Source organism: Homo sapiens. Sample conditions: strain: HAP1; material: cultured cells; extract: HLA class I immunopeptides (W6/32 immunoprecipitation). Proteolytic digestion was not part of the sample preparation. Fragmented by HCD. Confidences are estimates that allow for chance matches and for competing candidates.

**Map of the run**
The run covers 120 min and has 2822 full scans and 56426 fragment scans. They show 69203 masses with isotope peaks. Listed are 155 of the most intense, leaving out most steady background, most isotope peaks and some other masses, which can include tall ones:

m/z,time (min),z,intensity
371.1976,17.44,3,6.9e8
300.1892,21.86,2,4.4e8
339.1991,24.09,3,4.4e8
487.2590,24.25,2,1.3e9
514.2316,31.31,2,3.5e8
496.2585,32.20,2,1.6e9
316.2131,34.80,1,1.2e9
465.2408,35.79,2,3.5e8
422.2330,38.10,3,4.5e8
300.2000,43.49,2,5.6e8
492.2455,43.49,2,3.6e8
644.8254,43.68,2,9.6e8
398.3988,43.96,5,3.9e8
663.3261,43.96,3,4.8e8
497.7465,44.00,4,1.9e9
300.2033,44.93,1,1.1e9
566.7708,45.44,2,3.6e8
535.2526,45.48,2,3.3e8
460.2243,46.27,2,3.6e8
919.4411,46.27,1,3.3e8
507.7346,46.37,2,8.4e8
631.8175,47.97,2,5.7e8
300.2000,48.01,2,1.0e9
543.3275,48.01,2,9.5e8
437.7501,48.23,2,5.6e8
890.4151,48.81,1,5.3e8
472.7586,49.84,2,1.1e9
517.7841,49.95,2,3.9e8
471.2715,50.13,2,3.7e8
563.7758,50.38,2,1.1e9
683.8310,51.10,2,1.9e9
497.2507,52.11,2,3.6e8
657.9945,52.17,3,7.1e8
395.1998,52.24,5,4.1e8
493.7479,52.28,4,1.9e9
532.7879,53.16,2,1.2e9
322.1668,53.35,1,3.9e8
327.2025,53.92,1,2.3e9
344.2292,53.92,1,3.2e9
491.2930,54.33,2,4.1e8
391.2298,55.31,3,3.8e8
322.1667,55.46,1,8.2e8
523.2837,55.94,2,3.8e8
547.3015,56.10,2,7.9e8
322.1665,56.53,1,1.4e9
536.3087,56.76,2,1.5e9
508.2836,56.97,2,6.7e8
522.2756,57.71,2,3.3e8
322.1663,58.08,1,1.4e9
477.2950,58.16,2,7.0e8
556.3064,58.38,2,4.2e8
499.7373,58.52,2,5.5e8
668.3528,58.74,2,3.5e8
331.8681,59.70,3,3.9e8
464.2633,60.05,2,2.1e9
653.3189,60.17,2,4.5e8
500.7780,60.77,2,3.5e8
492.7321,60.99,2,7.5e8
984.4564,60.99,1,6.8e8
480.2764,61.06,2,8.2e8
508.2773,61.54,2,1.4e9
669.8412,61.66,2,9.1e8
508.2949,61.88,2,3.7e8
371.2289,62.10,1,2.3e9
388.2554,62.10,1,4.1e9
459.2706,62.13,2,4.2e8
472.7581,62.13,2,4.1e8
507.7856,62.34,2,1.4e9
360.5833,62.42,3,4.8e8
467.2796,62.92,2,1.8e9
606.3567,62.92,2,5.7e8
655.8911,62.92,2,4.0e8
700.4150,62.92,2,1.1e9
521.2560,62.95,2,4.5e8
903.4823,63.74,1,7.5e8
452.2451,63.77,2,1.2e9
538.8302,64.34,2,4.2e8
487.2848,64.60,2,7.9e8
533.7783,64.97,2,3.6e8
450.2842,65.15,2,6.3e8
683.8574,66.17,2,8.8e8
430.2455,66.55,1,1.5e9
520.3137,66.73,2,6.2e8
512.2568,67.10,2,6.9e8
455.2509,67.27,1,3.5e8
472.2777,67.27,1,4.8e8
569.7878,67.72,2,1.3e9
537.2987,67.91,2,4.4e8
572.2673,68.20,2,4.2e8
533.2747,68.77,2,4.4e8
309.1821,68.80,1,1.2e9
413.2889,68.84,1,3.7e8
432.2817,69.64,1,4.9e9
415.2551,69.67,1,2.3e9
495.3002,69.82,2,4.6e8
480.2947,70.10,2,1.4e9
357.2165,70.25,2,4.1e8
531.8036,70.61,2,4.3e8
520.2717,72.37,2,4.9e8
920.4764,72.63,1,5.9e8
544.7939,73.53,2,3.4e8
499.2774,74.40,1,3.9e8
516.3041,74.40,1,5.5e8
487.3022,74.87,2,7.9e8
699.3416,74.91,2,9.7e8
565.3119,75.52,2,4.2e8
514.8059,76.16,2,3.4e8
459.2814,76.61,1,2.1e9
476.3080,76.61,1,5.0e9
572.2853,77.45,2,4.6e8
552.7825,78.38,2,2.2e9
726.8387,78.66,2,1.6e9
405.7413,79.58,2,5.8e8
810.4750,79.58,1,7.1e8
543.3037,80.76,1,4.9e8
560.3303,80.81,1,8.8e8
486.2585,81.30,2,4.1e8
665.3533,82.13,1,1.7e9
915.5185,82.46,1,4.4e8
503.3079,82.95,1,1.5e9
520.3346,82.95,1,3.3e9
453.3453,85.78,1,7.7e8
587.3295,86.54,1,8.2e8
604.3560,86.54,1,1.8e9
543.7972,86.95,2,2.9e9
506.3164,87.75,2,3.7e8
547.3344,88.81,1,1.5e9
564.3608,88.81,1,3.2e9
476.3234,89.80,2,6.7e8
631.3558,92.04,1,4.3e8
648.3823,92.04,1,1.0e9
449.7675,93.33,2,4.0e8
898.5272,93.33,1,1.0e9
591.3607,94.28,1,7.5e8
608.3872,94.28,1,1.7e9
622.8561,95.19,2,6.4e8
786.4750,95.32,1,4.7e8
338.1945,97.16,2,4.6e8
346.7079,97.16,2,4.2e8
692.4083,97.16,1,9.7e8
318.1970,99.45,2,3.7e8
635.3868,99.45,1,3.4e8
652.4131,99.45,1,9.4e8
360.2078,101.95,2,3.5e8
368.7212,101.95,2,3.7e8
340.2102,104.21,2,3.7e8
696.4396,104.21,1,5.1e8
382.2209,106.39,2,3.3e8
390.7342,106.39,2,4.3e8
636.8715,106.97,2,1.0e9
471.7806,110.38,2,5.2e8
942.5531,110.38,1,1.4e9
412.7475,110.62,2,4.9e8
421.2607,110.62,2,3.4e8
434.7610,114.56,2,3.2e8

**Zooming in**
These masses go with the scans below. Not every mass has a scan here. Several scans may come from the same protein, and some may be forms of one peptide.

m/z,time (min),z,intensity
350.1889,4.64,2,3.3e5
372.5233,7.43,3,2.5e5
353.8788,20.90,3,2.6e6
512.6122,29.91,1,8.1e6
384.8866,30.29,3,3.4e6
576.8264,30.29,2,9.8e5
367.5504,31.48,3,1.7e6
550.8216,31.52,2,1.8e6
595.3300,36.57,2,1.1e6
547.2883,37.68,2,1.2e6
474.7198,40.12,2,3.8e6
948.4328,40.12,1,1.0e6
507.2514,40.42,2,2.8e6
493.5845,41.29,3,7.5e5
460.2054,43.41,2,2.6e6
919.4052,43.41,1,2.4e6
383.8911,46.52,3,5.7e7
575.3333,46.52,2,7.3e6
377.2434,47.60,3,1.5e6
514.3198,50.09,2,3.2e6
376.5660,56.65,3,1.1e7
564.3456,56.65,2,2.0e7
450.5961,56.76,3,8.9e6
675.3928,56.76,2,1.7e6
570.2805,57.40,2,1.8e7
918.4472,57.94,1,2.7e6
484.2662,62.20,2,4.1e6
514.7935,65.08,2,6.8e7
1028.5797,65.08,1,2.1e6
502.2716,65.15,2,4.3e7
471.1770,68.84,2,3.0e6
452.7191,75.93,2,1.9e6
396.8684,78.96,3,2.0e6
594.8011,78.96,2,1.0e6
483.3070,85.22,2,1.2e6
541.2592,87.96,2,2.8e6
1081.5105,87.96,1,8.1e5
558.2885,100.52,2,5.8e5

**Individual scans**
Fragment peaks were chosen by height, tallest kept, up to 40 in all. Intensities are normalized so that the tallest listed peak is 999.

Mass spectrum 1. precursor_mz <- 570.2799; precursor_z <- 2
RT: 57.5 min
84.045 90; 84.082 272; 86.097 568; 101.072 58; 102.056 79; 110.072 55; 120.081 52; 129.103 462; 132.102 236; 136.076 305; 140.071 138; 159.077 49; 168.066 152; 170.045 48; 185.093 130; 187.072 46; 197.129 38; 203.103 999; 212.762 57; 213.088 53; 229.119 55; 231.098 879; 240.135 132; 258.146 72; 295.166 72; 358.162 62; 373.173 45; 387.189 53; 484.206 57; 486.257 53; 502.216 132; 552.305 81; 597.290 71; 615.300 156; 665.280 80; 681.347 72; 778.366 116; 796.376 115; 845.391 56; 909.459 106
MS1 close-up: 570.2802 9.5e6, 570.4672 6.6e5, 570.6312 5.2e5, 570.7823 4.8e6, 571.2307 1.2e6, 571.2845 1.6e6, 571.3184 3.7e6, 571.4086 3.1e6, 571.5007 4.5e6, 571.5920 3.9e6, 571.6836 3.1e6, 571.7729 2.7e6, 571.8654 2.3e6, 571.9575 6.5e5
Putative peptide: TEIDEKEYI
Conf.: very strong, 99%
Source protein: Proteasome activator complex subunit 3 (PSME3, P61289)
Peak labels:
- 84.05: E-H2O immonium
- 84.08: K-NH3 immonium
- 86.10: L/I immonium
- 102.06: E immonium
- 132.10: y1
- 136.08: Y immonium
- 203.10: a2
- 213.09: b2-H2O
- 229.12: internal ID
- 231.10: b2
- 240.14: internal EK-H2O
- 258.15: internal EK
- 295.17: y2
- 358.16: internal EID
- 373.17: internal DEK
- 387.19: internal EKE
- 486.26: internal IDEK
- 502.22: internal DEKE
- 552.31: y4
- 681.35: y5
- 778.37: y6-H2O
- 796.38: y6
- 845.39: b7
- 909.46: y7

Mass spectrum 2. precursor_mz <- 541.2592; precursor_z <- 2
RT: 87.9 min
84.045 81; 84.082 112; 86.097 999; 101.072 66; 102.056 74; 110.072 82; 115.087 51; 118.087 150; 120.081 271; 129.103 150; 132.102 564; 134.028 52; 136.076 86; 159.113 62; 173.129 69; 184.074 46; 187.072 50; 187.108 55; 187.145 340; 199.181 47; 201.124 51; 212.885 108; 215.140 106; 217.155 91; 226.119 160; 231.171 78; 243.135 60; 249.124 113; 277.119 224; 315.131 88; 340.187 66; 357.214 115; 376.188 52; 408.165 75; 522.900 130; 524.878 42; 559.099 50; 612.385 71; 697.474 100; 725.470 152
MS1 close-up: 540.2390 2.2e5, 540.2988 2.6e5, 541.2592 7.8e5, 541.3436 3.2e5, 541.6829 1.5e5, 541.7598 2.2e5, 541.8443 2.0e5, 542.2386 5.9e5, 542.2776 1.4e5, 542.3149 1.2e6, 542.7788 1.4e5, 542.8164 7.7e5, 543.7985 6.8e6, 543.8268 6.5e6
Putative peptide: FEVDDGTSVL
Conf.: strong, 90%
Source protein: DNA replication complex GINS protein PSF1 (GINS1, Q14691)
Peak labels:
- 84.05: E-H2O immonium
- 86.10: L/I immonium
- 102.06: E immonium
- 120.08: F immonium
- 132.10: y1
- 159.11: internal SV-CO
- 187.11: internal SV
- 231.17: y2
- 249.12: a2
- 277.12: b2
- 376.19: b3

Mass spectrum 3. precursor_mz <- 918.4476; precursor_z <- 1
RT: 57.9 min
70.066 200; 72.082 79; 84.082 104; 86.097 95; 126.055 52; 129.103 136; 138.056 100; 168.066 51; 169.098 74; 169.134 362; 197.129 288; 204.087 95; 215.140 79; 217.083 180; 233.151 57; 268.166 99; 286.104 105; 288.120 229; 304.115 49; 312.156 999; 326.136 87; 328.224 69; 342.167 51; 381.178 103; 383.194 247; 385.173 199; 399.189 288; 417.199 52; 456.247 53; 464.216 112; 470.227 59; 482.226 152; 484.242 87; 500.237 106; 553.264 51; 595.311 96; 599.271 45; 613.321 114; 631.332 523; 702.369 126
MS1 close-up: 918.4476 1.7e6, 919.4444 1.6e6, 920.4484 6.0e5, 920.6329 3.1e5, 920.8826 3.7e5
Putative peptide: SEAPVDSTL
Conf.: very strong, 99%
Source protein: Glutamine and serine-rich protein 1 (QSER1, Q2KHR3)
Peak labels:
- 70.07: P immonium
- 72.08: V immonium
- 86.10: L/I immonium
- 215.14: y2-H2O
- 217.08: b2
- 233.15: y2
- 268.17: internal APV
- 286.10: internal DST-H2O
- 288.12: b3
- 304.12: internal DST
- 312.16: internal PVD
- 383.19: internal APVD
- 385.17: b4
- 399.19: internal PVDS
- 417.20: y4-H2O
- 456.25: a5
- 484.24: b5
- 500.24: internal PVDST
- 599.27: b6
- 613.32: y6-H2O
- 631.33: y6
- 702.37: y7

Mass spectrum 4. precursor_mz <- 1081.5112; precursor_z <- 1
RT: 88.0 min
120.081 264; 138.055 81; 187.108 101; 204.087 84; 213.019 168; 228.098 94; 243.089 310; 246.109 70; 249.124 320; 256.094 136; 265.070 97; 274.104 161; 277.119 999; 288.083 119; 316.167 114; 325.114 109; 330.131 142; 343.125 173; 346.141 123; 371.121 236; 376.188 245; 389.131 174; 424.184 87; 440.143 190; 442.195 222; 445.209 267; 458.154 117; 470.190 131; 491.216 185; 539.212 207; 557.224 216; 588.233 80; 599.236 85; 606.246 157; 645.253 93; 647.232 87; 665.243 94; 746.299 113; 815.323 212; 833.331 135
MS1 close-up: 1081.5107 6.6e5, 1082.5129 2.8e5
Putative peptide: FEVDDGTSVL
Conf.: strong, 90%
Source protein: DNA replication complex GINS protein PSF1 (GINS1, Q14691)
Peak labels:
- 120.08: F immonium
- 228.10: internal GTS-H2O
- 246.11: internal GTS
- 249.12: a2
- 256.09: internal DGT-H2O
- 274.10: internal DGT
- 277.12: b2
- 288.08: internal DDG
- 330.13: internal VDD
- 376.19: b3
- 389.13: internal DDGT
- 491.22: b4
- 588.23: b5-H2O
- 606.25: b5
- 645.25: b6-H2O
- 746.30: b7-H2O
- 833.33: b8-H2O

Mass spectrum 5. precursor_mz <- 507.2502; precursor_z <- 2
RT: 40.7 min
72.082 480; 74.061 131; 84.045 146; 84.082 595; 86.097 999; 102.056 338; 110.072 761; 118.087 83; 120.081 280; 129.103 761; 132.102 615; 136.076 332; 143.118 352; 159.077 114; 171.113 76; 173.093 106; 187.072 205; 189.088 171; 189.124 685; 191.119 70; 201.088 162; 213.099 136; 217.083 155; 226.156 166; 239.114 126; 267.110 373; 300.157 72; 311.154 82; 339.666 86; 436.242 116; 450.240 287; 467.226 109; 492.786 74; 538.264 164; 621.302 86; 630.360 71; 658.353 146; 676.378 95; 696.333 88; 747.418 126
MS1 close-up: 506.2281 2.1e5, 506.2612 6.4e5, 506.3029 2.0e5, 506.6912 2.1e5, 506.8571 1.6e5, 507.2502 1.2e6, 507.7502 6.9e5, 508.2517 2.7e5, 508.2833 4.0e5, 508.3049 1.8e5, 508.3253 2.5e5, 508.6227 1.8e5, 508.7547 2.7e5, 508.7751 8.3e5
Putative peptide: HETVATGEGL
Conf.: very strong, 99%
Source protein: Tripartite motif-containing protein 3 (TRIM3, O75382)
Peak labels:
- 72.08: V immonium
- 74.06: T immonium
- 84.05: E-H2O immonium
- 86.10: L/I immonium
- 102.06: E immonium
- 110.07: H immonium
- 132.10: y1
- 159.08: internal TG
- 171.11: y2-H2O
- 173.09: internal AT
- 187.07: internal GE
- 189.12: y2
- 239.11: a2
- 267.11: b2
- 300.16: y3-H2O
- 311.15: b6-H2O 2+
- 339.67: b7-H2O 2+
- 467.23: b4
- 538.26: b5
- 621.30: b6-H2O
- 696.33: b7

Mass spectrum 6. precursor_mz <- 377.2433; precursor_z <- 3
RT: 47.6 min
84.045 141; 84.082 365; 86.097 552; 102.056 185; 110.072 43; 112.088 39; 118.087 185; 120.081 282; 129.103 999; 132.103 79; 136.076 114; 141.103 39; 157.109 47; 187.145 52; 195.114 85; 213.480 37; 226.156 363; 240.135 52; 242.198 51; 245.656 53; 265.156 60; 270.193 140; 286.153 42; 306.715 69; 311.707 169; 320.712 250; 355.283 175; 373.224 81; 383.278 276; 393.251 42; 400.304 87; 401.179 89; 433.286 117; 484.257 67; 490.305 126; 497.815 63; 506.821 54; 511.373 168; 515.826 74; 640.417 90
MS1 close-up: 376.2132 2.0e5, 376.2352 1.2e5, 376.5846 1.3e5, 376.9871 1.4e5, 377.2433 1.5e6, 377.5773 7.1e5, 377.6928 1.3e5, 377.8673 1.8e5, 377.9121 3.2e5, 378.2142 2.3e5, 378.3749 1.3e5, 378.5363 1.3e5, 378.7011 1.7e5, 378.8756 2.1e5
Putative peptide: RLLKEPKFV
Conf.: very strong, 99%
Source protein: Semaphorin-3E (SEMA3E, O15041)
Peak labels:
- 84.05: E-H2O immonium
- 84.08: K-NH3 immonium
- 86.10: L/I immonium
- 102.06: E immonium
- 112.09: R-NH3 immonium
- 118.09: y1
- 120.08: F immonium
- 226.16: internal PK
- 242.20: a2
- 245.66: y4 2+
- 265.16: y2
- 270.19: b2
- 311.71: b5-H2O 2+
- 320.71: b5 2+
- 355.28: a3
- 373.22: internal PKF
- 383.28: b3
- 393.25: y3
- 433.29: b7 2+
- 490.31: y4
- 497.82: b8-H2O 2+
- 506.82: b8 2+
- 511.37: b4
- 640.42: b5

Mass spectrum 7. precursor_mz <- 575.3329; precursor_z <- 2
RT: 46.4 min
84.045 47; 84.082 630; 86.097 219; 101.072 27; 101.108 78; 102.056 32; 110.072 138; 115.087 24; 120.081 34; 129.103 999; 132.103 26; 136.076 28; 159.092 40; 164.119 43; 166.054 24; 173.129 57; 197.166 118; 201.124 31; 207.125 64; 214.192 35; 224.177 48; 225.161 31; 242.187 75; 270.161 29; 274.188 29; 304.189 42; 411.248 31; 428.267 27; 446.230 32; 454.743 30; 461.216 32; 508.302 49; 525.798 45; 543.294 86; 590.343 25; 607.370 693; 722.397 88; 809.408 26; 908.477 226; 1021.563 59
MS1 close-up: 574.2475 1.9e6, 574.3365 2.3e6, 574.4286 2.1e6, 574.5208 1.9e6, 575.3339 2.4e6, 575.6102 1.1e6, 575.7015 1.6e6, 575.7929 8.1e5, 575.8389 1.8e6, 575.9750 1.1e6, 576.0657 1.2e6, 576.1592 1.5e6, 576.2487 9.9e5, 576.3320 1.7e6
Putative peptide: KIWDPVHRV
Conf.: very strong, 99%
Source protein: Tripeptidyl-peptidase 2 (TPP2, P29144)
Peak labels:
- 84.08: K-NH3 immonium
- 86.10: L/I immonium
- 101.11: a1
- 110.07: H immonium
- 159.09: W immonium
- 214.19: a2
- 224.18: b2-H2O
- 225.16: b2-NH3
- 242.19: b2
- 274.19: y2
- 304.19: y5 2+
- 411.25: y3
- 428.27: b3
- 446.23: y7-NH3 2+
- 454.74: y7 2+
- 543.29: b4
- 590.34: y5-NH3
- 607.37: y5
- 722.40: y6
- 908.48: y7
- 1021.56: y8

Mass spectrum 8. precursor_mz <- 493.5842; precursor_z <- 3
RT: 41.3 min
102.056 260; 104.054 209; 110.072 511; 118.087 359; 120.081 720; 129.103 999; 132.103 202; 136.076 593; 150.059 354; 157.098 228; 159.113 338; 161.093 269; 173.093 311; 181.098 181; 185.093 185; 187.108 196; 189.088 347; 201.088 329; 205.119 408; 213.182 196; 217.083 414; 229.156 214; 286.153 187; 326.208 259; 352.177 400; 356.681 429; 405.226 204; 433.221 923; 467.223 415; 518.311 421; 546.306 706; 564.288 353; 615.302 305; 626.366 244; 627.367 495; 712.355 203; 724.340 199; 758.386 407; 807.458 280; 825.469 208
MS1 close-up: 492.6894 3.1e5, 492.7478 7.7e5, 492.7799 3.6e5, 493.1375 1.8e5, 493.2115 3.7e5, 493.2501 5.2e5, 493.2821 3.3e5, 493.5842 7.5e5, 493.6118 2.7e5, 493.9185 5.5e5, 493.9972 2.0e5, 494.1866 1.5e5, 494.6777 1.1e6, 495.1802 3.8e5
Putative peptide: REFIPDEKKDAM
Conf.: strong, 90%
Source protein: Nuclear factor interleukin-3-regulated protein (NFIL3, Q16649)
Peak labels:
- 102.06: E immonium
- 104.05: M immonium
- 120.08: F immonium
- 150.06: y1
- 286.15: b2
- 352.18: y6-H2O 2+
- 405.23: a3
- 433.22: b3
- 467.22: y8 2+
- 518.31: a4
- 546.31: b4
- 758.39: b6

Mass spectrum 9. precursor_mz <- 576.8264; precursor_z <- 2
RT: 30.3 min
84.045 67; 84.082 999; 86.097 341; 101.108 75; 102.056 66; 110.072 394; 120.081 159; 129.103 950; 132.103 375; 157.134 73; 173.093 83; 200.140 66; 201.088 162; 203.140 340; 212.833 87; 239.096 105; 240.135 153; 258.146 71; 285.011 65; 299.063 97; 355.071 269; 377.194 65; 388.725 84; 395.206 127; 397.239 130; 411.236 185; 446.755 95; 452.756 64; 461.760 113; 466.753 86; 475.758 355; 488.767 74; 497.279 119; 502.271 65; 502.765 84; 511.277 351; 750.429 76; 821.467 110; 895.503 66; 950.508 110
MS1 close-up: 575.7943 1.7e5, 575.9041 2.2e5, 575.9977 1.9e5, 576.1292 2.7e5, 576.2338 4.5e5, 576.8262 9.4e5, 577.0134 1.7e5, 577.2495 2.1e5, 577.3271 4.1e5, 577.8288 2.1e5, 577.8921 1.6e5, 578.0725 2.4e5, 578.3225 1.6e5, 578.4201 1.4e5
Putative peptide: KEHKNLAEAL
Conf.: very strong, 99%
Source protein: ATP-dependent zinc metalloprotease YME1L1 (YME1L1, Q96TA2)
Peak labels:
- 84.05: E-H2O immonium
- 84.08: K-NH3 immonium
- 86.10: L/I immonium
- 101.11: a1
- 102.06: E immonium
- 110.07: H immonium
- 132.10: y1
- 173.09: internal AE-CO
- 201.09: internal AE
- 203.14: y2
- 240.14: b2-H2O
- 258.15: b2
- 377.19: b3-H2O
- 395.21: b3
- 411.24: b7 2+
- 466.75: b8-H2O 2+
- 475.76: b8 2+
- 502.27: b9-H2O 2+
- 502.77: b9-NH3 2+
- 511.28: b9 2+
- 750.43: b6
- 821.47: b7
- 895.50: y8
- 950.51: b8

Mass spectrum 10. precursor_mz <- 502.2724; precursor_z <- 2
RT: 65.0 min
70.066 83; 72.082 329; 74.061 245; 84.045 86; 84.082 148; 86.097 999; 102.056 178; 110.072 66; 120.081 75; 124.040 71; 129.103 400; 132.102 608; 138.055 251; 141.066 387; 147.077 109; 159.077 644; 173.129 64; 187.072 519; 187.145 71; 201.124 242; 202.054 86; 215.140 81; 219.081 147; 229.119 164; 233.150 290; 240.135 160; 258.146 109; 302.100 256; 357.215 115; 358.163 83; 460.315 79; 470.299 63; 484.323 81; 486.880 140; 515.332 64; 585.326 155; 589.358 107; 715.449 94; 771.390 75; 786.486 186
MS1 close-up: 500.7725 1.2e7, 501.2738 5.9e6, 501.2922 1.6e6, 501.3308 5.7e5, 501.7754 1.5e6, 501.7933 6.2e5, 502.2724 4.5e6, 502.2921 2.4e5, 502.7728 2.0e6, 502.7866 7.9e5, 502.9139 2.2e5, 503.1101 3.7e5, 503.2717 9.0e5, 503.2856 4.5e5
Putative peptide: GEDLEKVTL
Conf.: very strong, 99%
Source protein: E3 ubiquitin-protein ligase Jade-2 (JADE2, Q9NQC1)
Peak labels:
- 72.08: V immonium
- 74.06: T immonium
- 84.05: E-H2O immonium
- 84.08: K-NH3 immonium
- 86.10: L/I immonium
- 102.06: E immonium
- 132.10: y1
- 159.08: a2
- 173.13: internal VT-CO
- 187.07: b2
- 201.12: internal VT
- 215.14: y2-H2O
- 229.12: internal DL
- 233.15: y2
- 240.14: internal EK-H2O
- 258.15: internal EK
- 302.10: b3
- 357.22: internal EKV
- 358.16: internal EDL
- 460.32: y4
- 470.30: internal LEKV
- 589.36: y5
- 771.39: b7

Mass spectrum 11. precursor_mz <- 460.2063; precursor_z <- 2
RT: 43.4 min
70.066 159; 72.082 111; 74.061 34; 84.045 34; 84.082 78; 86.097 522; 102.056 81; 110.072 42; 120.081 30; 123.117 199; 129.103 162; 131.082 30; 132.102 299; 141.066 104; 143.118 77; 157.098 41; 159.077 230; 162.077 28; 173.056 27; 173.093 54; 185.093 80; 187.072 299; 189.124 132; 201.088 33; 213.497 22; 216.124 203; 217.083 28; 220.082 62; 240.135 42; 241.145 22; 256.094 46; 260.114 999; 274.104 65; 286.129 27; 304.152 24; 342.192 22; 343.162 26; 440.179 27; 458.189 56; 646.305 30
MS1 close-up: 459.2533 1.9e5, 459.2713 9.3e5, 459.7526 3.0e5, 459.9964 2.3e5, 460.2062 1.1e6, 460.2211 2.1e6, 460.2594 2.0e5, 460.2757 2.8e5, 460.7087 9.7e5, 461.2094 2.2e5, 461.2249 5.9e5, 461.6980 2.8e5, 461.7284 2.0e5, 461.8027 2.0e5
Putative peptide: GESPSGTDGL
Conf.: very strong, 99%
Source protein: Agrin (AGRN, O00468)
Peak labels:
- 70.07: P immonium
- 74.06: T immonium
- 84.05: E-H2O immonium
- 86.10: L/I immonium
- 102.06: E immonium
- 132.10: y1
- 157.10: internal SP-CO
- 159.08: a2
- 173.06: internal DG
- 185.09: internal SP
- 187.07: b2
- 189.12: y2
- 217.08: internal ES
- 256.09: b3-H2O
- 274.10: b3
- 304.15: y3
- 343.16: internal PSGT
- 440.18: b5-H2O
- 458.19: b5
- 646.31: y7

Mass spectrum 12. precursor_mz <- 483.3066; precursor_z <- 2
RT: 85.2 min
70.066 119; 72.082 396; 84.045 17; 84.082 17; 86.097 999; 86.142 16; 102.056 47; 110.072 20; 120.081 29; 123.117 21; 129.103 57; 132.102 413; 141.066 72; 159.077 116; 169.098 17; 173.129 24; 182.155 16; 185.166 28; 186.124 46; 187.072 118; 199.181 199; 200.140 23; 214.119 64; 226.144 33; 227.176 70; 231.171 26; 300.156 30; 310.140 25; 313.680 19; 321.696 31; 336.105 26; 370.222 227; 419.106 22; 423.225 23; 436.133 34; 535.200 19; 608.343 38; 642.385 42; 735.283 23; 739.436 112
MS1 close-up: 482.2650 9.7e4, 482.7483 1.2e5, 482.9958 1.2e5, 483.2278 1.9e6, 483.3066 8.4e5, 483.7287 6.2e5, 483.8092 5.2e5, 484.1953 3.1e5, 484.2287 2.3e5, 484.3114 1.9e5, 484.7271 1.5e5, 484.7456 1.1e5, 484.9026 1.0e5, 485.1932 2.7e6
Putative peptide: ILPPDIGKL
Conf.: strong, 85%
Lower-ranked matches: none of these (very weak, 15%)
Source protein: Ras suppressor protein 1 (RSU1, Q15404)
Peak labels:
- 70.07: P immonium
- 84.08: K-NH3 immonium
- 86.10: L/I immonium
- 132.10: y1
- 186.12: internal GK
- 199.18: a2
- 227.18: b2
- 310.14: internal PPD
- 321.70: y6 2+
- 370.22: y7 2+
- 423.23: internal LPPD
- 608.34: internal PPDIGK
- 642.39: y6
- 739.44: y7

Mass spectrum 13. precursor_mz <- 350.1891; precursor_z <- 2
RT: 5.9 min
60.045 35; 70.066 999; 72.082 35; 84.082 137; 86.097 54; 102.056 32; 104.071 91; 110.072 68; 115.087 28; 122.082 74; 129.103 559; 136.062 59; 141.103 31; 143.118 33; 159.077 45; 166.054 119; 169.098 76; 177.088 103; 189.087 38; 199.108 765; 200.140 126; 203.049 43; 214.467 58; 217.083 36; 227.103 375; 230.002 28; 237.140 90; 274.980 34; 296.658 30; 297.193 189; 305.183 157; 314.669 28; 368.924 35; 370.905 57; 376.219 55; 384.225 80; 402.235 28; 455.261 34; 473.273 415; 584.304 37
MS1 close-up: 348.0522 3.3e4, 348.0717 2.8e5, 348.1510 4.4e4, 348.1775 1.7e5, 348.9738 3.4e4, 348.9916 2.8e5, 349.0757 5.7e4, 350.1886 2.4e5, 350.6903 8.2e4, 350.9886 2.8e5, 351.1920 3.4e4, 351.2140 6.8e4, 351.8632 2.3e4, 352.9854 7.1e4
Putative peptide: no reliable match

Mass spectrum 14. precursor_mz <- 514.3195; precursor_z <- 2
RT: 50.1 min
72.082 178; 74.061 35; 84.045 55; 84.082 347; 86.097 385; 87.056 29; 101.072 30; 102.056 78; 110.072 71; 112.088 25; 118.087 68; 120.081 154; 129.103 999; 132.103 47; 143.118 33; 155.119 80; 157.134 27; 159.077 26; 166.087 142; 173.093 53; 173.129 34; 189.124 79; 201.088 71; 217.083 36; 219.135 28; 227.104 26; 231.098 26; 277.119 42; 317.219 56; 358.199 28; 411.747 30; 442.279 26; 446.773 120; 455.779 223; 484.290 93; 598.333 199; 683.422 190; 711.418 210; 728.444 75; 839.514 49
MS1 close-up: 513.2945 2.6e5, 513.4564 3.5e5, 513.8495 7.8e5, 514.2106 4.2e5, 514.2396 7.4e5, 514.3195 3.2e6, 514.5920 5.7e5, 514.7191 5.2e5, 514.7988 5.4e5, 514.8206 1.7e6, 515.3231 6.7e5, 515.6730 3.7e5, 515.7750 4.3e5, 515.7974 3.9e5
Putative peptide: RVLDNIKAV
Conf.: very strong, 98%
Source protein: DNA-directed RNA polymerase III subunit RPC1 (POLR3A, O14802)
Peak labels:
- 72.08: V immonium
- 84.08: K-NH3 immonium
- 86.10: L/I immonium
- 87.06: N immonium
- 112.09: R-NH3 immonium
- 118.09: y1
- 189.12: y2
- 317.22: y3
- 411.75: b7-NH3 2+
- 446.77: b8-H2O 2+
- 455.78: b8 2+
- 484.29: b4
- 598.33: b5
- 683.42: a6
- 711.42: b6
- 839.51: b7

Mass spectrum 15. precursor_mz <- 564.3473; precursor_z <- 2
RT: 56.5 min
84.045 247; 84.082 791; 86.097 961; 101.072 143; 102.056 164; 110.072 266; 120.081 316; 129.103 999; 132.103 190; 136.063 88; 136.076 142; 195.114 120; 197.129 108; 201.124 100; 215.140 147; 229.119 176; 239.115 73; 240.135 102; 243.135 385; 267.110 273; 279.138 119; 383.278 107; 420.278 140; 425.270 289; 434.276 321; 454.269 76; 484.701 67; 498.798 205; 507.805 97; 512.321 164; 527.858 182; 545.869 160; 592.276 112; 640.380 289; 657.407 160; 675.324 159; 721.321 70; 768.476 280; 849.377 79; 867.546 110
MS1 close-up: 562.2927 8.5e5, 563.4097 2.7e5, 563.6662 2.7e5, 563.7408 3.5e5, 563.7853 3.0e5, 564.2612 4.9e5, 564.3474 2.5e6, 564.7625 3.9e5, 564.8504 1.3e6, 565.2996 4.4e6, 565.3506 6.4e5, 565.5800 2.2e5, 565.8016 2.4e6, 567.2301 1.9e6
Putative peptide: RLLEQKVEL
Conf.: strong, 95%
Source protein: Pinin (PNN, Q9H307)
Peak labels:
- 84.05: E-H2O immonium
- 84.08: K-NH3 immonium
- 86.10: L/I immonium
- 101.07: Q immonium
- 102.06: E immonium
- 132.10: y1
- 243.14: y2-H2O
- 383.28: b3
- 425.27: b7-H2O 2+
- 434.28: b7 2+
- 498.80: b8 2+
- 512.32: b4
- 640.38: b5
- 768.48: b6
- 867.55: b7

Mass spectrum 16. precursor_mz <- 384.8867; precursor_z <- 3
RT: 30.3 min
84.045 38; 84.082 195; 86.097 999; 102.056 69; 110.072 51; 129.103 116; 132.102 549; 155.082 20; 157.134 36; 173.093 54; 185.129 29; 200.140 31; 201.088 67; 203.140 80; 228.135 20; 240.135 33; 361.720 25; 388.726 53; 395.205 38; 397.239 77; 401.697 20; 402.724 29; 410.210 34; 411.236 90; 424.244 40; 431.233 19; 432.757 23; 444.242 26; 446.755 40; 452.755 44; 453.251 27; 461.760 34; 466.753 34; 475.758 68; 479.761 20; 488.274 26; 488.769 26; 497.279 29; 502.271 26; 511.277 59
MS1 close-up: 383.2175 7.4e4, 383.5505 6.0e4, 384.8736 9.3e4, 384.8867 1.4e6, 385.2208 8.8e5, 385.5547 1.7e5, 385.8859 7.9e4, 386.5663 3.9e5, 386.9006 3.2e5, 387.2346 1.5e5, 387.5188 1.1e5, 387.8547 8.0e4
Same neutral mass as scan 9, at another charge and at about the same time. Shared peaks include scan 9's b3, b7 2+, b8 2+, b9 2+, y1 and y2.
Putative peptide: KEHKNLAEAL
Conf.: strong, 90%
Source protein: ATP-dependent zinc metalloprotease YME1L1 (YME1L1, Q96TA2)
Peak labels:
- 84.05: E-H2O immonium
- 84.08: K-NH3 immonium
- 86.10: L/I immonium
- 102.06: E immonium
- 110.07: H immonium
- 132.10: y1
- 173.09: internal AE-CO
- 185.13: y2-H2O
- 200.14: internal NL-CO
- 201.09: internal AE
- 203.14: y2
- 228.14: internal NL
- 240.14: b2-H2O
- 395.21: b3
- 402.72: b7-NH3 2+
- 411.24: b7 2+
- 466.75: b8-H2O 2+
- 475.76: b8 2+
- 502.27: b9-H2O 2+
- 511.28: b9 2+

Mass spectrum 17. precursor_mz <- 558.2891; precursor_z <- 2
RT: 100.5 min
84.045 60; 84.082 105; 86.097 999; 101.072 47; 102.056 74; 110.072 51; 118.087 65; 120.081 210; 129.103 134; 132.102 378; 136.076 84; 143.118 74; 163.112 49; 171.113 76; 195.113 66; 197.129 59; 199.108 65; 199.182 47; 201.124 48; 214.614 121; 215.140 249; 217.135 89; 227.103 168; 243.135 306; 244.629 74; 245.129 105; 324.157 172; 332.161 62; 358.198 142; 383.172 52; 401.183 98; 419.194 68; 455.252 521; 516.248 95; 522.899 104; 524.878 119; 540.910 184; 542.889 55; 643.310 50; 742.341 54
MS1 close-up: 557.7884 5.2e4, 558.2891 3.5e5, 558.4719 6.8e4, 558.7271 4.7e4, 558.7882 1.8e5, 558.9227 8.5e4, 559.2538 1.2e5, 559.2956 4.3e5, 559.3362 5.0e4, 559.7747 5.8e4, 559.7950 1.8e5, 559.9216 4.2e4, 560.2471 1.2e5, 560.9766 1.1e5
Putative peptide: IEPFSSPPEL
Conf.: strong, 90%
Source protein: Elongin-B (ELOB, Q15370)
Peak labels:
- 84.05: E-H2O immonium
- 86.10: L/I immonium
- 102.06: E immonium
- 120.08: F immonium
- 132.10: y1
- 195.11: internal PP
- 199.11: internal EP-CO
- 215.14: a2
- 217.14: internal PF-CO
- 227.10: internal EP
- 243.14: b2
- 245.13: internal PF
- 324.16: internal PPE
- 332.16: internal PFS
- 358.20: y3
- 419.19: internal PFSS
- 455.25: y4
- 516.25: internal PFSSP
- 643.31: b6-H2O

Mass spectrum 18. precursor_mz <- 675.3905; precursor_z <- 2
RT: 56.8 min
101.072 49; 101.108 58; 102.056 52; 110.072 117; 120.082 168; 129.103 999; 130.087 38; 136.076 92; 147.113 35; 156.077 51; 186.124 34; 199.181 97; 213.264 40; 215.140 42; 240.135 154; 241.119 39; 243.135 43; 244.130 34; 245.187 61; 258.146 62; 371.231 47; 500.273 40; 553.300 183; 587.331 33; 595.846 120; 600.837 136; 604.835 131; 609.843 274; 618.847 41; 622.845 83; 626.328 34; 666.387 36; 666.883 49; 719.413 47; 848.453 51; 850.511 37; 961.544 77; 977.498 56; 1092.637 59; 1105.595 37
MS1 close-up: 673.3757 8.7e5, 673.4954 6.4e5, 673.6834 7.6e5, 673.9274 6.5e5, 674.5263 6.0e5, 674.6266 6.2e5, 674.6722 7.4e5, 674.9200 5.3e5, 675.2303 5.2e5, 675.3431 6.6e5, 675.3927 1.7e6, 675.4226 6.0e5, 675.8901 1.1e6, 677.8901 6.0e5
Putative peptide: KELEFSKDKIL
Conf.: very strong, 99%
Source protein: ATP-dependent zinc metalloprotease YME1L1 (YME1L1, Q96TA2)
Peak labels:
- 101.11: a1
- 102.06: E immonium
- 120.08: F immonium
- 215.14: internal EL-CO
- 240.14: b2-H2O
- 241.12: b2-NH3
- 243.14: internal EL
- 244.13: internal KD
- 245.19: y2
- 258.15: b2
- 371.23: b3
- 500.27: b4
- 553.30: b9 2+
- 600.84: b10-H2O 2+
- 609.84: b10 2+
- 666.39: precursor-H2O 2+
- 666.88: precursor-NH3 2+
- 850.51: y7
- 961.54: y8-H2O
- 977.50: b8
- 1092.64: y9
- 1105.60: b9

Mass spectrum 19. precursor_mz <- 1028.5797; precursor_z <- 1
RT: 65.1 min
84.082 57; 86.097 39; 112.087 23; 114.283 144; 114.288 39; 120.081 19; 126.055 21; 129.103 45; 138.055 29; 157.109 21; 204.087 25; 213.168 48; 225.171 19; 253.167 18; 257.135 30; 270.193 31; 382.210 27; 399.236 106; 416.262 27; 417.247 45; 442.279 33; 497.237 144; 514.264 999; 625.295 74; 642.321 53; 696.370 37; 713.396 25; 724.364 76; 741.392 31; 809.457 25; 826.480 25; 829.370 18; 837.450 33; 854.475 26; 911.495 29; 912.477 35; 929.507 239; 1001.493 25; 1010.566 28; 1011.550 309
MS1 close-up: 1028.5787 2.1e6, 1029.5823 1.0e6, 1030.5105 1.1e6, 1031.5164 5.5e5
Putative peptide: RLEDQVIGV
Conf.: very strong, 99%
Source protein: Glutamine and serine-rich protein 1 (QSER1, Q2KHR3)
Peak labels:
- 86.10: L/I immonium
- 112.09: R-NH3 immonium
- 270.19: b2
- 399.24: b3
- 497.24: b4-NH3
- 514.26: b4
- 625.30: b5-NH3
- 642.32: b5
- 713.40: a6
- 724.36: b6-NH3
- 741.39: b6
- 826.48: a7
- 837.45: b7-NH3
- 854.48: b7
- 911.50: b8
- 1010.57: precursor-H2O
- 1011.55: precursor-NH3

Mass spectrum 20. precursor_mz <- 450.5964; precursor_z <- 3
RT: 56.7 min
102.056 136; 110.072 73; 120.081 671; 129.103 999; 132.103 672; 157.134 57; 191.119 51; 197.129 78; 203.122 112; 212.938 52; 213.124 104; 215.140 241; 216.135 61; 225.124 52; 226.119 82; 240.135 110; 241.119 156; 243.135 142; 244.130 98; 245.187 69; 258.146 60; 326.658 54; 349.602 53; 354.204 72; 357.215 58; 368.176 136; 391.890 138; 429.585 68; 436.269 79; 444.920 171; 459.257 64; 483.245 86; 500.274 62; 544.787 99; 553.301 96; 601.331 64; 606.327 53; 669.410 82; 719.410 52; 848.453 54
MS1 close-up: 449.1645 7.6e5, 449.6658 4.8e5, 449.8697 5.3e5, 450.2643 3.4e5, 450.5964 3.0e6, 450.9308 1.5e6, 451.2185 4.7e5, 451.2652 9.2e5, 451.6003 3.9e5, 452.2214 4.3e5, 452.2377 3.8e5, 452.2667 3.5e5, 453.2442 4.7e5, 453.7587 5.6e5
Same neutral mass as scan 18, at another charge and at about the same time. The peaks in common include that scan's b2, b4, b9 2+ and y2.
Putative peptide: KELEFSKDKIL
Conf.: strong, 90%
Source protein: ATP-dependent zinc metalloprotease YME1L1 (YME1L1, Q96TA2)
Peak labels:
- 102.06: E immonium
- 120.08: F immonium
- 132.10: y1
- 215.14: internal EL-CO
- 216.14: internal SK
- 225.12: internal EL-H2O
- 240.14: b2-H2O
- 241.12: b2-NH3
- 243.14: internal EL
- 244.13: internal KD
- 245.19: y2
- 258.15: b2
- 354.20: b3-NH3
- 357.22: internal DKI
- 444.92: precursor-NH3 3+
- 459.26: internal SKDK
- 483.25: b4-NH3
- 500.27: b4
- 544.79: b9-NH3 2+
- 553.30: b9 2+
- 601.33: b10-NH3 2+

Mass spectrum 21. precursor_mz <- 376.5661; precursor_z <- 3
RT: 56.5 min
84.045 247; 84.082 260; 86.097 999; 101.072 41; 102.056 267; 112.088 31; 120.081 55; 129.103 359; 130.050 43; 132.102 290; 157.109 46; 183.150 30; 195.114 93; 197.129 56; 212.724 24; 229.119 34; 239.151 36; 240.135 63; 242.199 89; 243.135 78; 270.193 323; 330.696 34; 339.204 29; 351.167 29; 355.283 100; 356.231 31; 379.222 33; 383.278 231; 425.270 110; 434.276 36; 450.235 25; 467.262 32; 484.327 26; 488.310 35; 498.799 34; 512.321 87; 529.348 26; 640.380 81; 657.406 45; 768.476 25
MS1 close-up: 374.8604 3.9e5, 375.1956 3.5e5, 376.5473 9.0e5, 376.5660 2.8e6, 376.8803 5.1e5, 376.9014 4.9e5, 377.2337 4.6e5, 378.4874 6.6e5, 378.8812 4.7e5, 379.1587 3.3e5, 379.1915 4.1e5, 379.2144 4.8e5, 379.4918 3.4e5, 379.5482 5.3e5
Same neutral mass as scan 15, in a different charge state and at about the same time. The peaks in common include scan 15's b3, b4, b5, b6, b7 2+, b8 2+ and y1.
Putative peptide: RLLEQKVEL
Conf.: very strong, 98%
Source protein: Pinin (PNN, Q9H307)
Peak labels:
- 84.05: E-H2O immonium
- 84.08: K-NH3 immonium
- 86.10: L/I immonium
- 101.07: Q immonium
- 102.06: E immonium
- 112.09: R-NH3 immonium
- 132.10: y1
- 229.12: internal VE
- 242.20: a2
- 243.14: y2-H2O
- 270.19: b2
- 355.28: a3
- 356.23: internal QKV
- 383.28: b3
- 425.27: b7-H2O 2+
- 434.28: b7 2+
- 484.33: a4
- 488.31: y4
- 498.80: b8 2+
- 512.32: b4
- 640.38: b5
- 768.48: b6

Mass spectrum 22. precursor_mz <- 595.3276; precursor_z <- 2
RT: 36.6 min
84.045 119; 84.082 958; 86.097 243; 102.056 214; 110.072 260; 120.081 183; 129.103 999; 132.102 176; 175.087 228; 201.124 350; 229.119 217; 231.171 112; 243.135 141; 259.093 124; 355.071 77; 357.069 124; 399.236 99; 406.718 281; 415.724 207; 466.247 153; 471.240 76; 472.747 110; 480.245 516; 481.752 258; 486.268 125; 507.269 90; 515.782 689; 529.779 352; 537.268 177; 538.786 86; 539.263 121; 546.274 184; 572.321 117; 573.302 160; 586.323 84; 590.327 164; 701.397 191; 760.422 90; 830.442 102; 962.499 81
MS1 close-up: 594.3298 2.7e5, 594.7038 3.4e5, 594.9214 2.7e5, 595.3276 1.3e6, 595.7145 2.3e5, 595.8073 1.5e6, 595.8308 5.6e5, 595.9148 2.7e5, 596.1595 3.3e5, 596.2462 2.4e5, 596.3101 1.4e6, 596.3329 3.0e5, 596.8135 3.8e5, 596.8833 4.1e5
Putative peptide: REISSKEEVL
Conf.: very strong, 99%
Source protein: Transcription factor TFIIIB component B'' homolog (BDP1, A6H8Y1)
Peak labels:
- 84.05: E-H2O immonium
- 84.08: K-NH3 immonium
- 86.10: L/I immonium
- 102.06: E immonium
- 132.10: y1
- 231.17: y2
- 399.24: b3
- 406.72: b7-H2O 2+
- 415.72: b7 2+
- 480.25: b8 2+
- 486.27: b4
- 529.78: b9 2+
- 573.30: b5
- 586.32: precursor-H2O 2+
- 701.40: b6
- 830.44: b7

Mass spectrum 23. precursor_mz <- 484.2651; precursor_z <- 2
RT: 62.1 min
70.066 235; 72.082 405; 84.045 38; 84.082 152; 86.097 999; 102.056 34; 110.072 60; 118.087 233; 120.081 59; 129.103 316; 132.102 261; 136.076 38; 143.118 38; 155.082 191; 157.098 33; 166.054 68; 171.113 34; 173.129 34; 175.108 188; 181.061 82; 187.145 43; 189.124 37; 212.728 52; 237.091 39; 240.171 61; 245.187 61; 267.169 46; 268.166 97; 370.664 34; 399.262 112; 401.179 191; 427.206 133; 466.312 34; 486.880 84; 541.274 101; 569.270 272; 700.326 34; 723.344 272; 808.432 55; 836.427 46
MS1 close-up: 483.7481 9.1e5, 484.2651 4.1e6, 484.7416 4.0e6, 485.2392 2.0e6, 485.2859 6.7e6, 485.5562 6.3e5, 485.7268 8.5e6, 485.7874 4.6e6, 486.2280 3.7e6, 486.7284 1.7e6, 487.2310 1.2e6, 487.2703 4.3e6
Putative peptide: REDPAPGLL
Conf.: very strong, 98%
Source protein: E3 ubiquitin-protein ligase Jade-2 (JADE2, Q9NQC1)
Peak labels:
- 70.07: P immonium
- 84.05: E-H2O immonium
- 86.10: L/I immonium
- 102.06: E immonium
- 132.10: y1
- 143.12: internal GL-CO
- 155.08: internal PG
- 171.11: internal GL
- 245.19: y2
- 268.17: internal PGL
- 399.26: y4
- 401.18: b3
- 541.27: a5
- 569.27: b5
- 723.34: b7
- 808.43: a8
- 836.43: b8

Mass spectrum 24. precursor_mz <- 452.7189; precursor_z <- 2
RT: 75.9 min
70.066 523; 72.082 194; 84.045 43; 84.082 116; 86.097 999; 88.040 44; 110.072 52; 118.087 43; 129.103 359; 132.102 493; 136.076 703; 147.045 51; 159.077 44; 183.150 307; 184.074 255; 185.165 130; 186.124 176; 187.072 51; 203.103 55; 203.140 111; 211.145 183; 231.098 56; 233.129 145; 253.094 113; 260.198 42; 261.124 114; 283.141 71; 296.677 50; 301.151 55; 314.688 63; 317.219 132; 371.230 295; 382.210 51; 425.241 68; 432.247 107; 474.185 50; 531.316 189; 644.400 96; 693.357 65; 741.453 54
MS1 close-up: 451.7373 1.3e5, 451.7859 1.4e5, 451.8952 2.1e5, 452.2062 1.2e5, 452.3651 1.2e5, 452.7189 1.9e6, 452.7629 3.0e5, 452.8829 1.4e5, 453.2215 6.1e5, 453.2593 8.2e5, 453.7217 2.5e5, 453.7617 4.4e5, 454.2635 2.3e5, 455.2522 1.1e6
Putative peptide: TEGDALDAL
Conf.: moderate, 80%
Lower-ranked matches: TGGEEVEAL (very weak, 15%)
Source protein: DNA-directed RNA polymerases I, II, and III subunit RPABC5 (POLR2L, P62875), if the peptide is right
Peak labels (best match):
- 84.05: E-H2O immonium
- 86.10: L/I immonium
- 88.04: D immonium
- 132.10: y1
- 203.10: a2
- 203.14: y2
- 231.10: b2
- 474.19: b5

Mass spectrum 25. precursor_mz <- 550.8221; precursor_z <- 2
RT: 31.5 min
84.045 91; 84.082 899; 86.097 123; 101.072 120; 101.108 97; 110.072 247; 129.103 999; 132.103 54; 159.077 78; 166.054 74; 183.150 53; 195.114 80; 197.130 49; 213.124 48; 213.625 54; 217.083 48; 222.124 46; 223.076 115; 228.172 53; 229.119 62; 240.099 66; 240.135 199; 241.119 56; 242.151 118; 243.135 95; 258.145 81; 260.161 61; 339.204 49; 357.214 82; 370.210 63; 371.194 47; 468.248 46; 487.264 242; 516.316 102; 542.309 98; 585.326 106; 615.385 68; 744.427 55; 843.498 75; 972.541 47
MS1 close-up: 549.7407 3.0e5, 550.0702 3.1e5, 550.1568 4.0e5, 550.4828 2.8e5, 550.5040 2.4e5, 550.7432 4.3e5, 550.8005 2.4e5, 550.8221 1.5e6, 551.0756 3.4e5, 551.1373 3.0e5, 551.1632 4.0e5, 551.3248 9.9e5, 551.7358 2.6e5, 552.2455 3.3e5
Putative peptide: KEVEVKQQL
Conf.: very strong, 99%
Source protein: Ankyrin repeat domain-containing protein 26 (ANKRD26, Q9UPS8)
Peak labels:
- 84.05: E-H2O immonium
- 84.08: K-NH3 immonium
- 86.10: L/I immonium
- 101.07: Q immonium
- 101.11: a1
- 132.10: y1
- 240.14: b2-H2O
- 241.12: b2-NH3
- 242.15: y2-H2O
- 243.14: y2-NH3
- 258.15: b2
- 260.16: y2
- 339.20: b3-H2O
- 357.21: b3
- 370.21: y3-H2O
- 371.19: y3-NH3
- 468.25: b4-H2O
- 516.32: y4
- 542.31: precursor-NH3 2+
- 585.33: b5
- 615.39: y5
- 744.43: y6
- 843.50: y7
- 972.54: y8

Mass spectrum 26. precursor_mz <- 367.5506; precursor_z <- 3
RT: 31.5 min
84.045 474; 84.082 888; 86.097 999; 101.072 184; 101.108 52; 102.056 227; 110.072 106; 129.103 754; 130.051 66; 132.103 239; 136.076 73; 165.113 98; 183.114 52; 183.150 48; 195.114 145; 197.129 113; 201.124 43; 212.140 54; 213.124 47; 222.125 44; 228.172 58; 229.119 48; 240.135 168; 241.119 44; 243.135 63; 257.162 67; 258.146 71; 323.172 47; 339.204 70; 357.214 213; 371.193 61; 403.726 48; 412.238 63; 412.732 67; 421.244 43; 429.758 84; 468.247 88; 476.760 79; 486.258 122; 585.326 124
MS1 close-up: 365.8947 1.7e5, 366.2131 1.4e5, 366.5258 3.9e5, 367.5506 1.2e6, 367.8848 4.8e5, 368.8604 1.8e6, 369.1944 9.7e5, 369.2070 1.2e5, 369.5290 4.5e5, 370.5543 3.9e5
The same neutral mass as scan 25, at another charge and at about the same time. The peaks in common include that scan's b2, b3, b5 and y1.
Putative peptide: KEVEVKQQL
Conf.: very strong, 99%
Source protein: Ankyrin repeat domain-containing protein 26 (ANKRD26, Q9UPS8)
Peak labels:
- 84.05: E-H2O immonium
- 84.08: K-NH3 immonium
- 86.10: L/I immonium
- 101.07: Q immonium
- 101.11: a1
- 102.06: E immonium
- 132.10: y1
- 201.12: internal EV-CO
- 228.17: internal VK
- 229.12: internal EV
- 240.14: b2-H2O
- 241.12: b2-NH3
- 243.14: y2-NH3
- 257.16: internal KQ
- 258.15: b2
- 339.20: b3-H2O
- 357.21: b3
- 371.19: y3-NH3
- 412.24: b7-H2O 2+
- 412.73: b7-NH3 2+
- 421.24: b7 2+
- 468.25: b4-H2O
- 476.76: b8-NH3 2+
- 486.26: b4
- 585.33: b5

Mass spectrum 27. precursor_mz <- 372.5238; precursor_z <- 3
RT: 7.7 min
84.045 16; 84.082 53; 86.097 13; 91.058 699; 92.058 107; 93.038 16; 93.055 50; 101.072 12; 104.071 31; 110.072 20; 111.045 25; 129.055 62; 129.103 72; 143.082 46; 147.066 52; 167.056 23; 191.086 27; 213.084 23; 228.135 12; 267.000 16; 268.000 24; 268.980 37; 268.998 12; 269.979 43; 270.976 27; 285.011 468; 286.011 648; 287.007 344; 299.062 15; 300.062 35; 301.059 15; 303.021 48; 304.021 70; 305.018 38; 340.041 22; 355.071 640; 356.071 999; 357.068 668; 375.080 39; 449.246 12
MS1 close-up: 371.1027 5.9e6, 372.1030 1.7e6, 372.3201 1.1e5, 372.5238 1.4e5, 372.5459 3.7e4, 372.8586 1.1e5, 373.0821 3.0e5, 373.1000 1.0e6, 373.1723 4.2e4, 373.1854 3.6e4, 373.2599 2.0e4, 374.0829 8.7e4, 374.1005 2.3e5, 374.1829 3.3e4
Putative peptide: SMKEKEHQV
Conf.: weak, 40%
Lower-ranked matches: none of these (weak, 60%)
Source protein: Pinin (PNN, Q9H307), if the peptide is right
Peak labels:
- 84.05: E-H2O immonium
- 84.08: K-NH3 immonium
- 101.07: Q immonium
- 110.07: H immonium
- 191.09: a2
- 228.14: y2-H2O
- 449.25: y7 2+

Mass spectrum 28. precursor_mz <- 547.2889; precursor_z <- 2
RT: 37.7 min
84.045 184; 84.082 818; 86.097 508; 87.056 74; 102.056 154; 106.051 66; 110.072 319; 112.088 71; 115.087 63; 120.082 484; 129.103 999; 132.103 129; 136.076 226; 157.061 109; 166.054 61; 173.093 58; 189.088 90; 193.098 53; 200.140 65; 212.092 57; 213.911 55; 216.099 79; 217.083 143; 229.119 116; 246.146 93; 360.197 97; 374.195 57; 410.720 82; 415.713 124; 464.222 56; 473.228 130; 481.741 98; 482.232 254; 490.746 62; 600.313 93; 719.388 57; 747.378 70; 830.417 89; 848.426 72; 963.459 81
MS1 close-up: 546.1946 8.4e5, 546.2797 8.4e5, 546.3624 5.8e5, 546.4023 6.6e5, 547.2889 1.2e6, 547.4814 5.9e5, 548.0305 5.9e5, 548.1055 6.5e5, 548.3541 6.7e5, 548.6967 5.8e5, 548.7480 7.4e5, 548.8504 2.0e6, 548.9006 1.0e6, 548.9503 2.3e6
Putative peptide: REKGEFTNL
Conf.: very strong, 99%
Source protein: Tripartite motif-containing protein 3 (TRIM3, O75382)
Peak labels:
- 84.05: E-H2O immonium
- 84.08: K-NH3 immonium
- 86.10: L/I immonium
- 87.06: N immonium
- 102.06: E immonium
- 112.09: R-NH3 immonium
- 120.08: F immonium
- 132.10: y1
- 229.12: y2-NH3
- 246.15: y2
- 374.20: b6 2+
- 415.71: b7-H2O 2+
- 473.23: b8-NH3 2+
- 481.74: b8 2+
- 600.31: b5
- 719.39: a6
- 747.38: b6
- 830.42: b7-H2O
- 848.43: b7

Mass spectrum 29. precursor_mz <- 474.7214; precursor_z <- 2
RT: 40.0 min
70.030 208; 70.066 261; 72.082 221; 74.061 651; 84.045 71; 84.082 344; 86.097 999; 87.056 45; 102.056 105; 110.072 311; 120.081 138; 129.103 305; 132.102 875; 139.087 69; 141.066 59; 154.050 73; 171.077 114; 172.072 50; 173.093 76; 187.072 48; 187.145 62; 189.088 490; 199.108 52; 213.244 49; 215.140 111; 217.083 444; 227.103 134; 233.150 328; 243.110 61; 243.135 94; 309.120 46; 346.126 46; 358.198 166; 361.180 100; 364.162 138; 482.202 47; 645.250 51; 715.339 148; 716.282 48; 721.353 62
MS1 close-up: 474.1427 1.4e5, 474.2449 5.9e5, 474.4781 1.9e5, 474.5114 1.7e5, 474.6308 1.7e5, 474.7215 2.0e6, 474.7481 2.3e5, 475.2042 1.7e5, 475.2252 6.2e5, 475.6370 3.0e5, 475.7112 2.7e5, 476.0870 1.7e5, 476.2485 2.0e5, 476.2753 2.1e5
Putative peptide: SEEGAGNATL
Conf.: very strong, 99%
Source protein: Insulin-like growth factor-binding protein 3 receptor (TMEM219, Q86XT9)
Peak labels:
- 74.06: T immonium
- 84.05: E-H2O immonium
- 86.10: L/I immonium
- 87.06: N immonium
- 102.06: E immonium
- 132.10: y1
- 172.07: internal GN
- 173.09: internal AT
- 187.07: internal EG
- 189.09: a2
- 215.14: y2-H2O
- 217.08: b2
- 233.15: y2
- 243.11: internal AGN
- 346.13: b3
- 645.25: b7
- 716.28: b8

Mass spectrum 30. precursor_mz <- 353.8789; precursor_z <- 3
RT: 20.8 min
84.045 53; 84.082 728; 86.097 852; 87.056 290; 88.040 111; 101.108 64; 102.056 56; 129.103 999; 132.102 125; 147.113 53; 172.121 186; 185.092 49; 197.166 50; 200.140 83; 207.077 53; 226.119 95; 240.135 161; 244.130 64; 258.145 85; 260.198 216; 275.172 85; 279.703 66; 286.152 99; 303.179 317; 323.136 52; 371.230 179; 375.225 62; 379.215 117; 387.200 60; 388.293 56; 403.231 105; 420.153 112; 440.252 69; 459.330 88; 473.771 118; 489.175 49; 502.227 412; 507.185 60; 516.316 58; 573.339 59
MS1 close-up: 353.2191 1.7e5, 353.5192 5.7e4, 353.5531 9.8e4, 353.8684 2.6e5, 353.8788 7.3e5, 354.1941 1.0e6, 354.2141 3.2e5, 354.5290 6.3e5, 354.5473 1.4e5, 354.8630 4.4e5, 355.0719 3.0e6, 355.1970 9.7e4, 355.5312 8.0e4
Putative peptide: RETDVAKKI
Conf.: very strong, 99%
Source protein: DNA-directed RNA polymerase III subunit RPC1 (POLR3A, O14802)
Peak labels:
- 84.05: E-H2O immonium
- 84.08: K-NH3 immonium
- 86.10: L/I immonium
- 88.04: D immonium
- 101.11: K immonium
- 102.06: E immonium
- 132.10: y1
- 260.20: y2
- 279.70: y5 2+
- 286.15: b2
- 387.20: b3
- 388.29: y3
- 459.33: y4
- 502.23: b4

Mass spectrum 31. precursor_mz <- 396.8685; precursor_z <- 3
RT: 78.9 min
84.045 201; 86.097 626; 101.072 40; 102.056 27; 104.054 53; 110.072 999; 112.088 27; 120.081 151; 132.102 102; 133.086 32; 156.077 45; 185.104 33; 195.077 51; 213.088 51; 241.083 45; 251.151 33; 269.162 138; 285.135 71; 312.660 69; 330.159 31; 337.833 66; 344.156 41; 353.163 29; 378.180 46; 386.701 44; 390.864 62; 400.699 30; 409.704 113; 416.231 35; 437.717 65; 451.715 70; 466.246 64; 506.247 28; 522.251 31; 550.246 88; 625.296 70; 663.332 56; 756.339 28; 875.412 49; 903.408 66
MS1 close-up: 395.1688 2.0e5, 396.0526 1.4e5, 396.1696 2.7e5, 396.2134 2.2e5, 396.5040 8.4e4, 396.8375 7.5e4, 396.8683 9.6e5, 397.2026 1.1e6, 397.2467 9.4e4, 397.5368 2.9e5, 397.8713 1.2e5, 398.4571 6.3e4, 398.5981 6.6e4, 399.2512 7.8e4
Putative peptide: QEIRDMFHL
Conf.: very strong, 99%
Source protein: Uridine-cytidine kinase 1 (UCK1, Q9HA47)
Peak labels:
- 84.05: E-H2O immonium
- 86.10: L/I immonium
- 101.07: a1
- 102.06: E immonium
- 104.05: M immonium
- 110.07: H immonium
- 112.09: R-NH3 immonium
- 120.08: F immonium
- 132.10: y1
- 241.08: b2-NH3
- 251.15: y2-H2O
- 269.16: y2
- 285.14: internal FH
- 312.66: b5-H2O 2+
- 378.18: b6-H2O 2+
- 390.86: precursor-H2O 3+
- 400.70: y6-H2O 2+
- 409.70: y6 2+
- 416.23: y3
- 451.72: b7-H2O 2+
- 466.25: y7 2+
- 522.25: y8-NH3 2+
- 550.25: internal RDMF
- 625.30: b5-NH3
- 756.34: b6-NH3
- 903.41: b7-NH3

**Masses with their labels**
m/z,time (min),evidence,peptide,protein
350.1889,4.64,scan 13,unassigned,-
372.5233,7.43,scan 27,SMKEKEHQV (only a guess),"PNN, if the peptide is right"
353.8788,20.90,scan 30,RETDVAKKI,POLR3A
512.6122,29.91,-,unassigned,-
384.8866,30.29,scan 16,KEHKNLAEAL,YME1L1
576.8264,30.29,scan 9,KEHKNLAEAL,YME1L1
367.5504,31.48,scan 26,KEVEVKQQL,ANKRD26
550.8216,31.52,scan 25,KEVEVKQQL,ANKRD26
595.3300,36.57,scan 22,REISSKEEVL,BDP1
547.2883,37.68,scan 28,REKGEFTNL,TRIM3
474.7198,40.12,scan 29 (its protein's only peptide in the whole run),SEEGAGNATL,TMEM219 (rests on one peptide)
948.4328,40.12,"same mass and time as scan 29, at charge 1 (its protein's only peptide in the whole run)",SEEGAGNATL,TMEM219 (rests on one peptide)
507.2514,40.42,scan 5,HETVATGEGL,TRIM3
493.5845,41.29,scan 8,REFIPDEKKDAM,NFIL3
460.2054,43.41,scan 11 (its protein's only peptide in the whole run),GESPSGTDGL,AGRN (rests on one peptide)
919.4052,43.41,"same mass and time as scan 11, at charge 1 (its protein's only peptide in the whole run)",GESPSGTDGL,AGRN (rests on one peptide)
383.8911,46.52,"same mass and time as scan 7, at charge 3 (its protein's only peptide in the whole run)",KIWDPVHRV,TPP2 (rests on one peptide)
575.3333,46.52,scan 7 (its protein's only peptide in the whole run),KIWDPVHRV,TPP2 (rests on one peptide)
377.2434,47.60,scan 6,RLLKEPKFV,SEMA3E
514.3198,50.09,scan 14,RVLDNIKAV,POLR3A
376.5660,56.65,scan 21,RLLEQKVEL,PNN
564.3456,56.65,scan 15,RLLEQKVEL,PNN
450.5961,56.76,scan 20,KELEFSKDKIL,YME1L1
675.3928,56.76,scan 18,KELEFSKDKIL,YME1L1
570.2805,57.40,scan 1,TEIDEKEYI,PSME3
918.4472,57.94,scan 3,SEAPVDSTL,QSER1
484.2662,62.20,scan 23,REDPAPGLL,JADE2
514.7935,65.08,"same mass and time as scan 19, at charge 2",RLEDQVIGV,QSER1
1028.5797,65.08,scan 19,RLEDQVIGV,QSER1
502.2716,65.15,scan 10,GEDLEKVTL,JADE2
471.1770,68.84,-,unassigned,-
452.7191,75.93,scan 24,TEGDALDAL (uncertain),"POLR2L, if the peptide is right"
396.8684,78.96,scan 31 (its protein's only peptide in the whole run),QEIRDMFHL,UCK1 (rests on one peptide)
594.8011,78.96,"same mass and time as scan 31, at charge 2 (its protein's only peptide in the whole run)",QEIRDMFHL,UCK1 (rests on one peptide)
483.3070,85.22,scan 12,ILPPDIGKL,RSU1
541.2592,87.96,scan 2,FEVDDGTSVL,GINS1
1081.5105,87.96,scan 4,FEVDDGTSVL,GINS1
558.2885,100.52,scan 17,IEPFSSPPEL,ELOB

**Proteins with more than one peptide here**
- Scans 3 and 19: 2 peptides of Glutamine and serine-rich protein 1 (QSER1, Q2KHR3). These scans cover residues 616-624 and 991-999 of its 1735 residues.
- Scans 5 and 28: 2 peptides of Tripartite motif-containing protein 3 (TRIM3, O75382). These scans cover residues 323-332 and 481-489 of its 744 residues.
- Scans 9, 16, 18 and 20: 2 peptides of ATP-dependent zinc metalloprotease YME1L1 (YME1L1, Q96TA2). These scans cover residues 568-578 and 741-750 of its 773 residues.
- Scans 10 and 23: 2 peptides of E3 ubiquitin-protein ligase Jade-2 (JADE2, Q9NQC1). These scans cover residues 384-392 and 557-565 of its 790 residues.
- Scans 14 and 30: 2 peptides of DNA-directed RNA polymerase III subunit RPC1 (POLR3A, O14802). These scans cover residues 7-15 and 923-931 of its 1390 residues.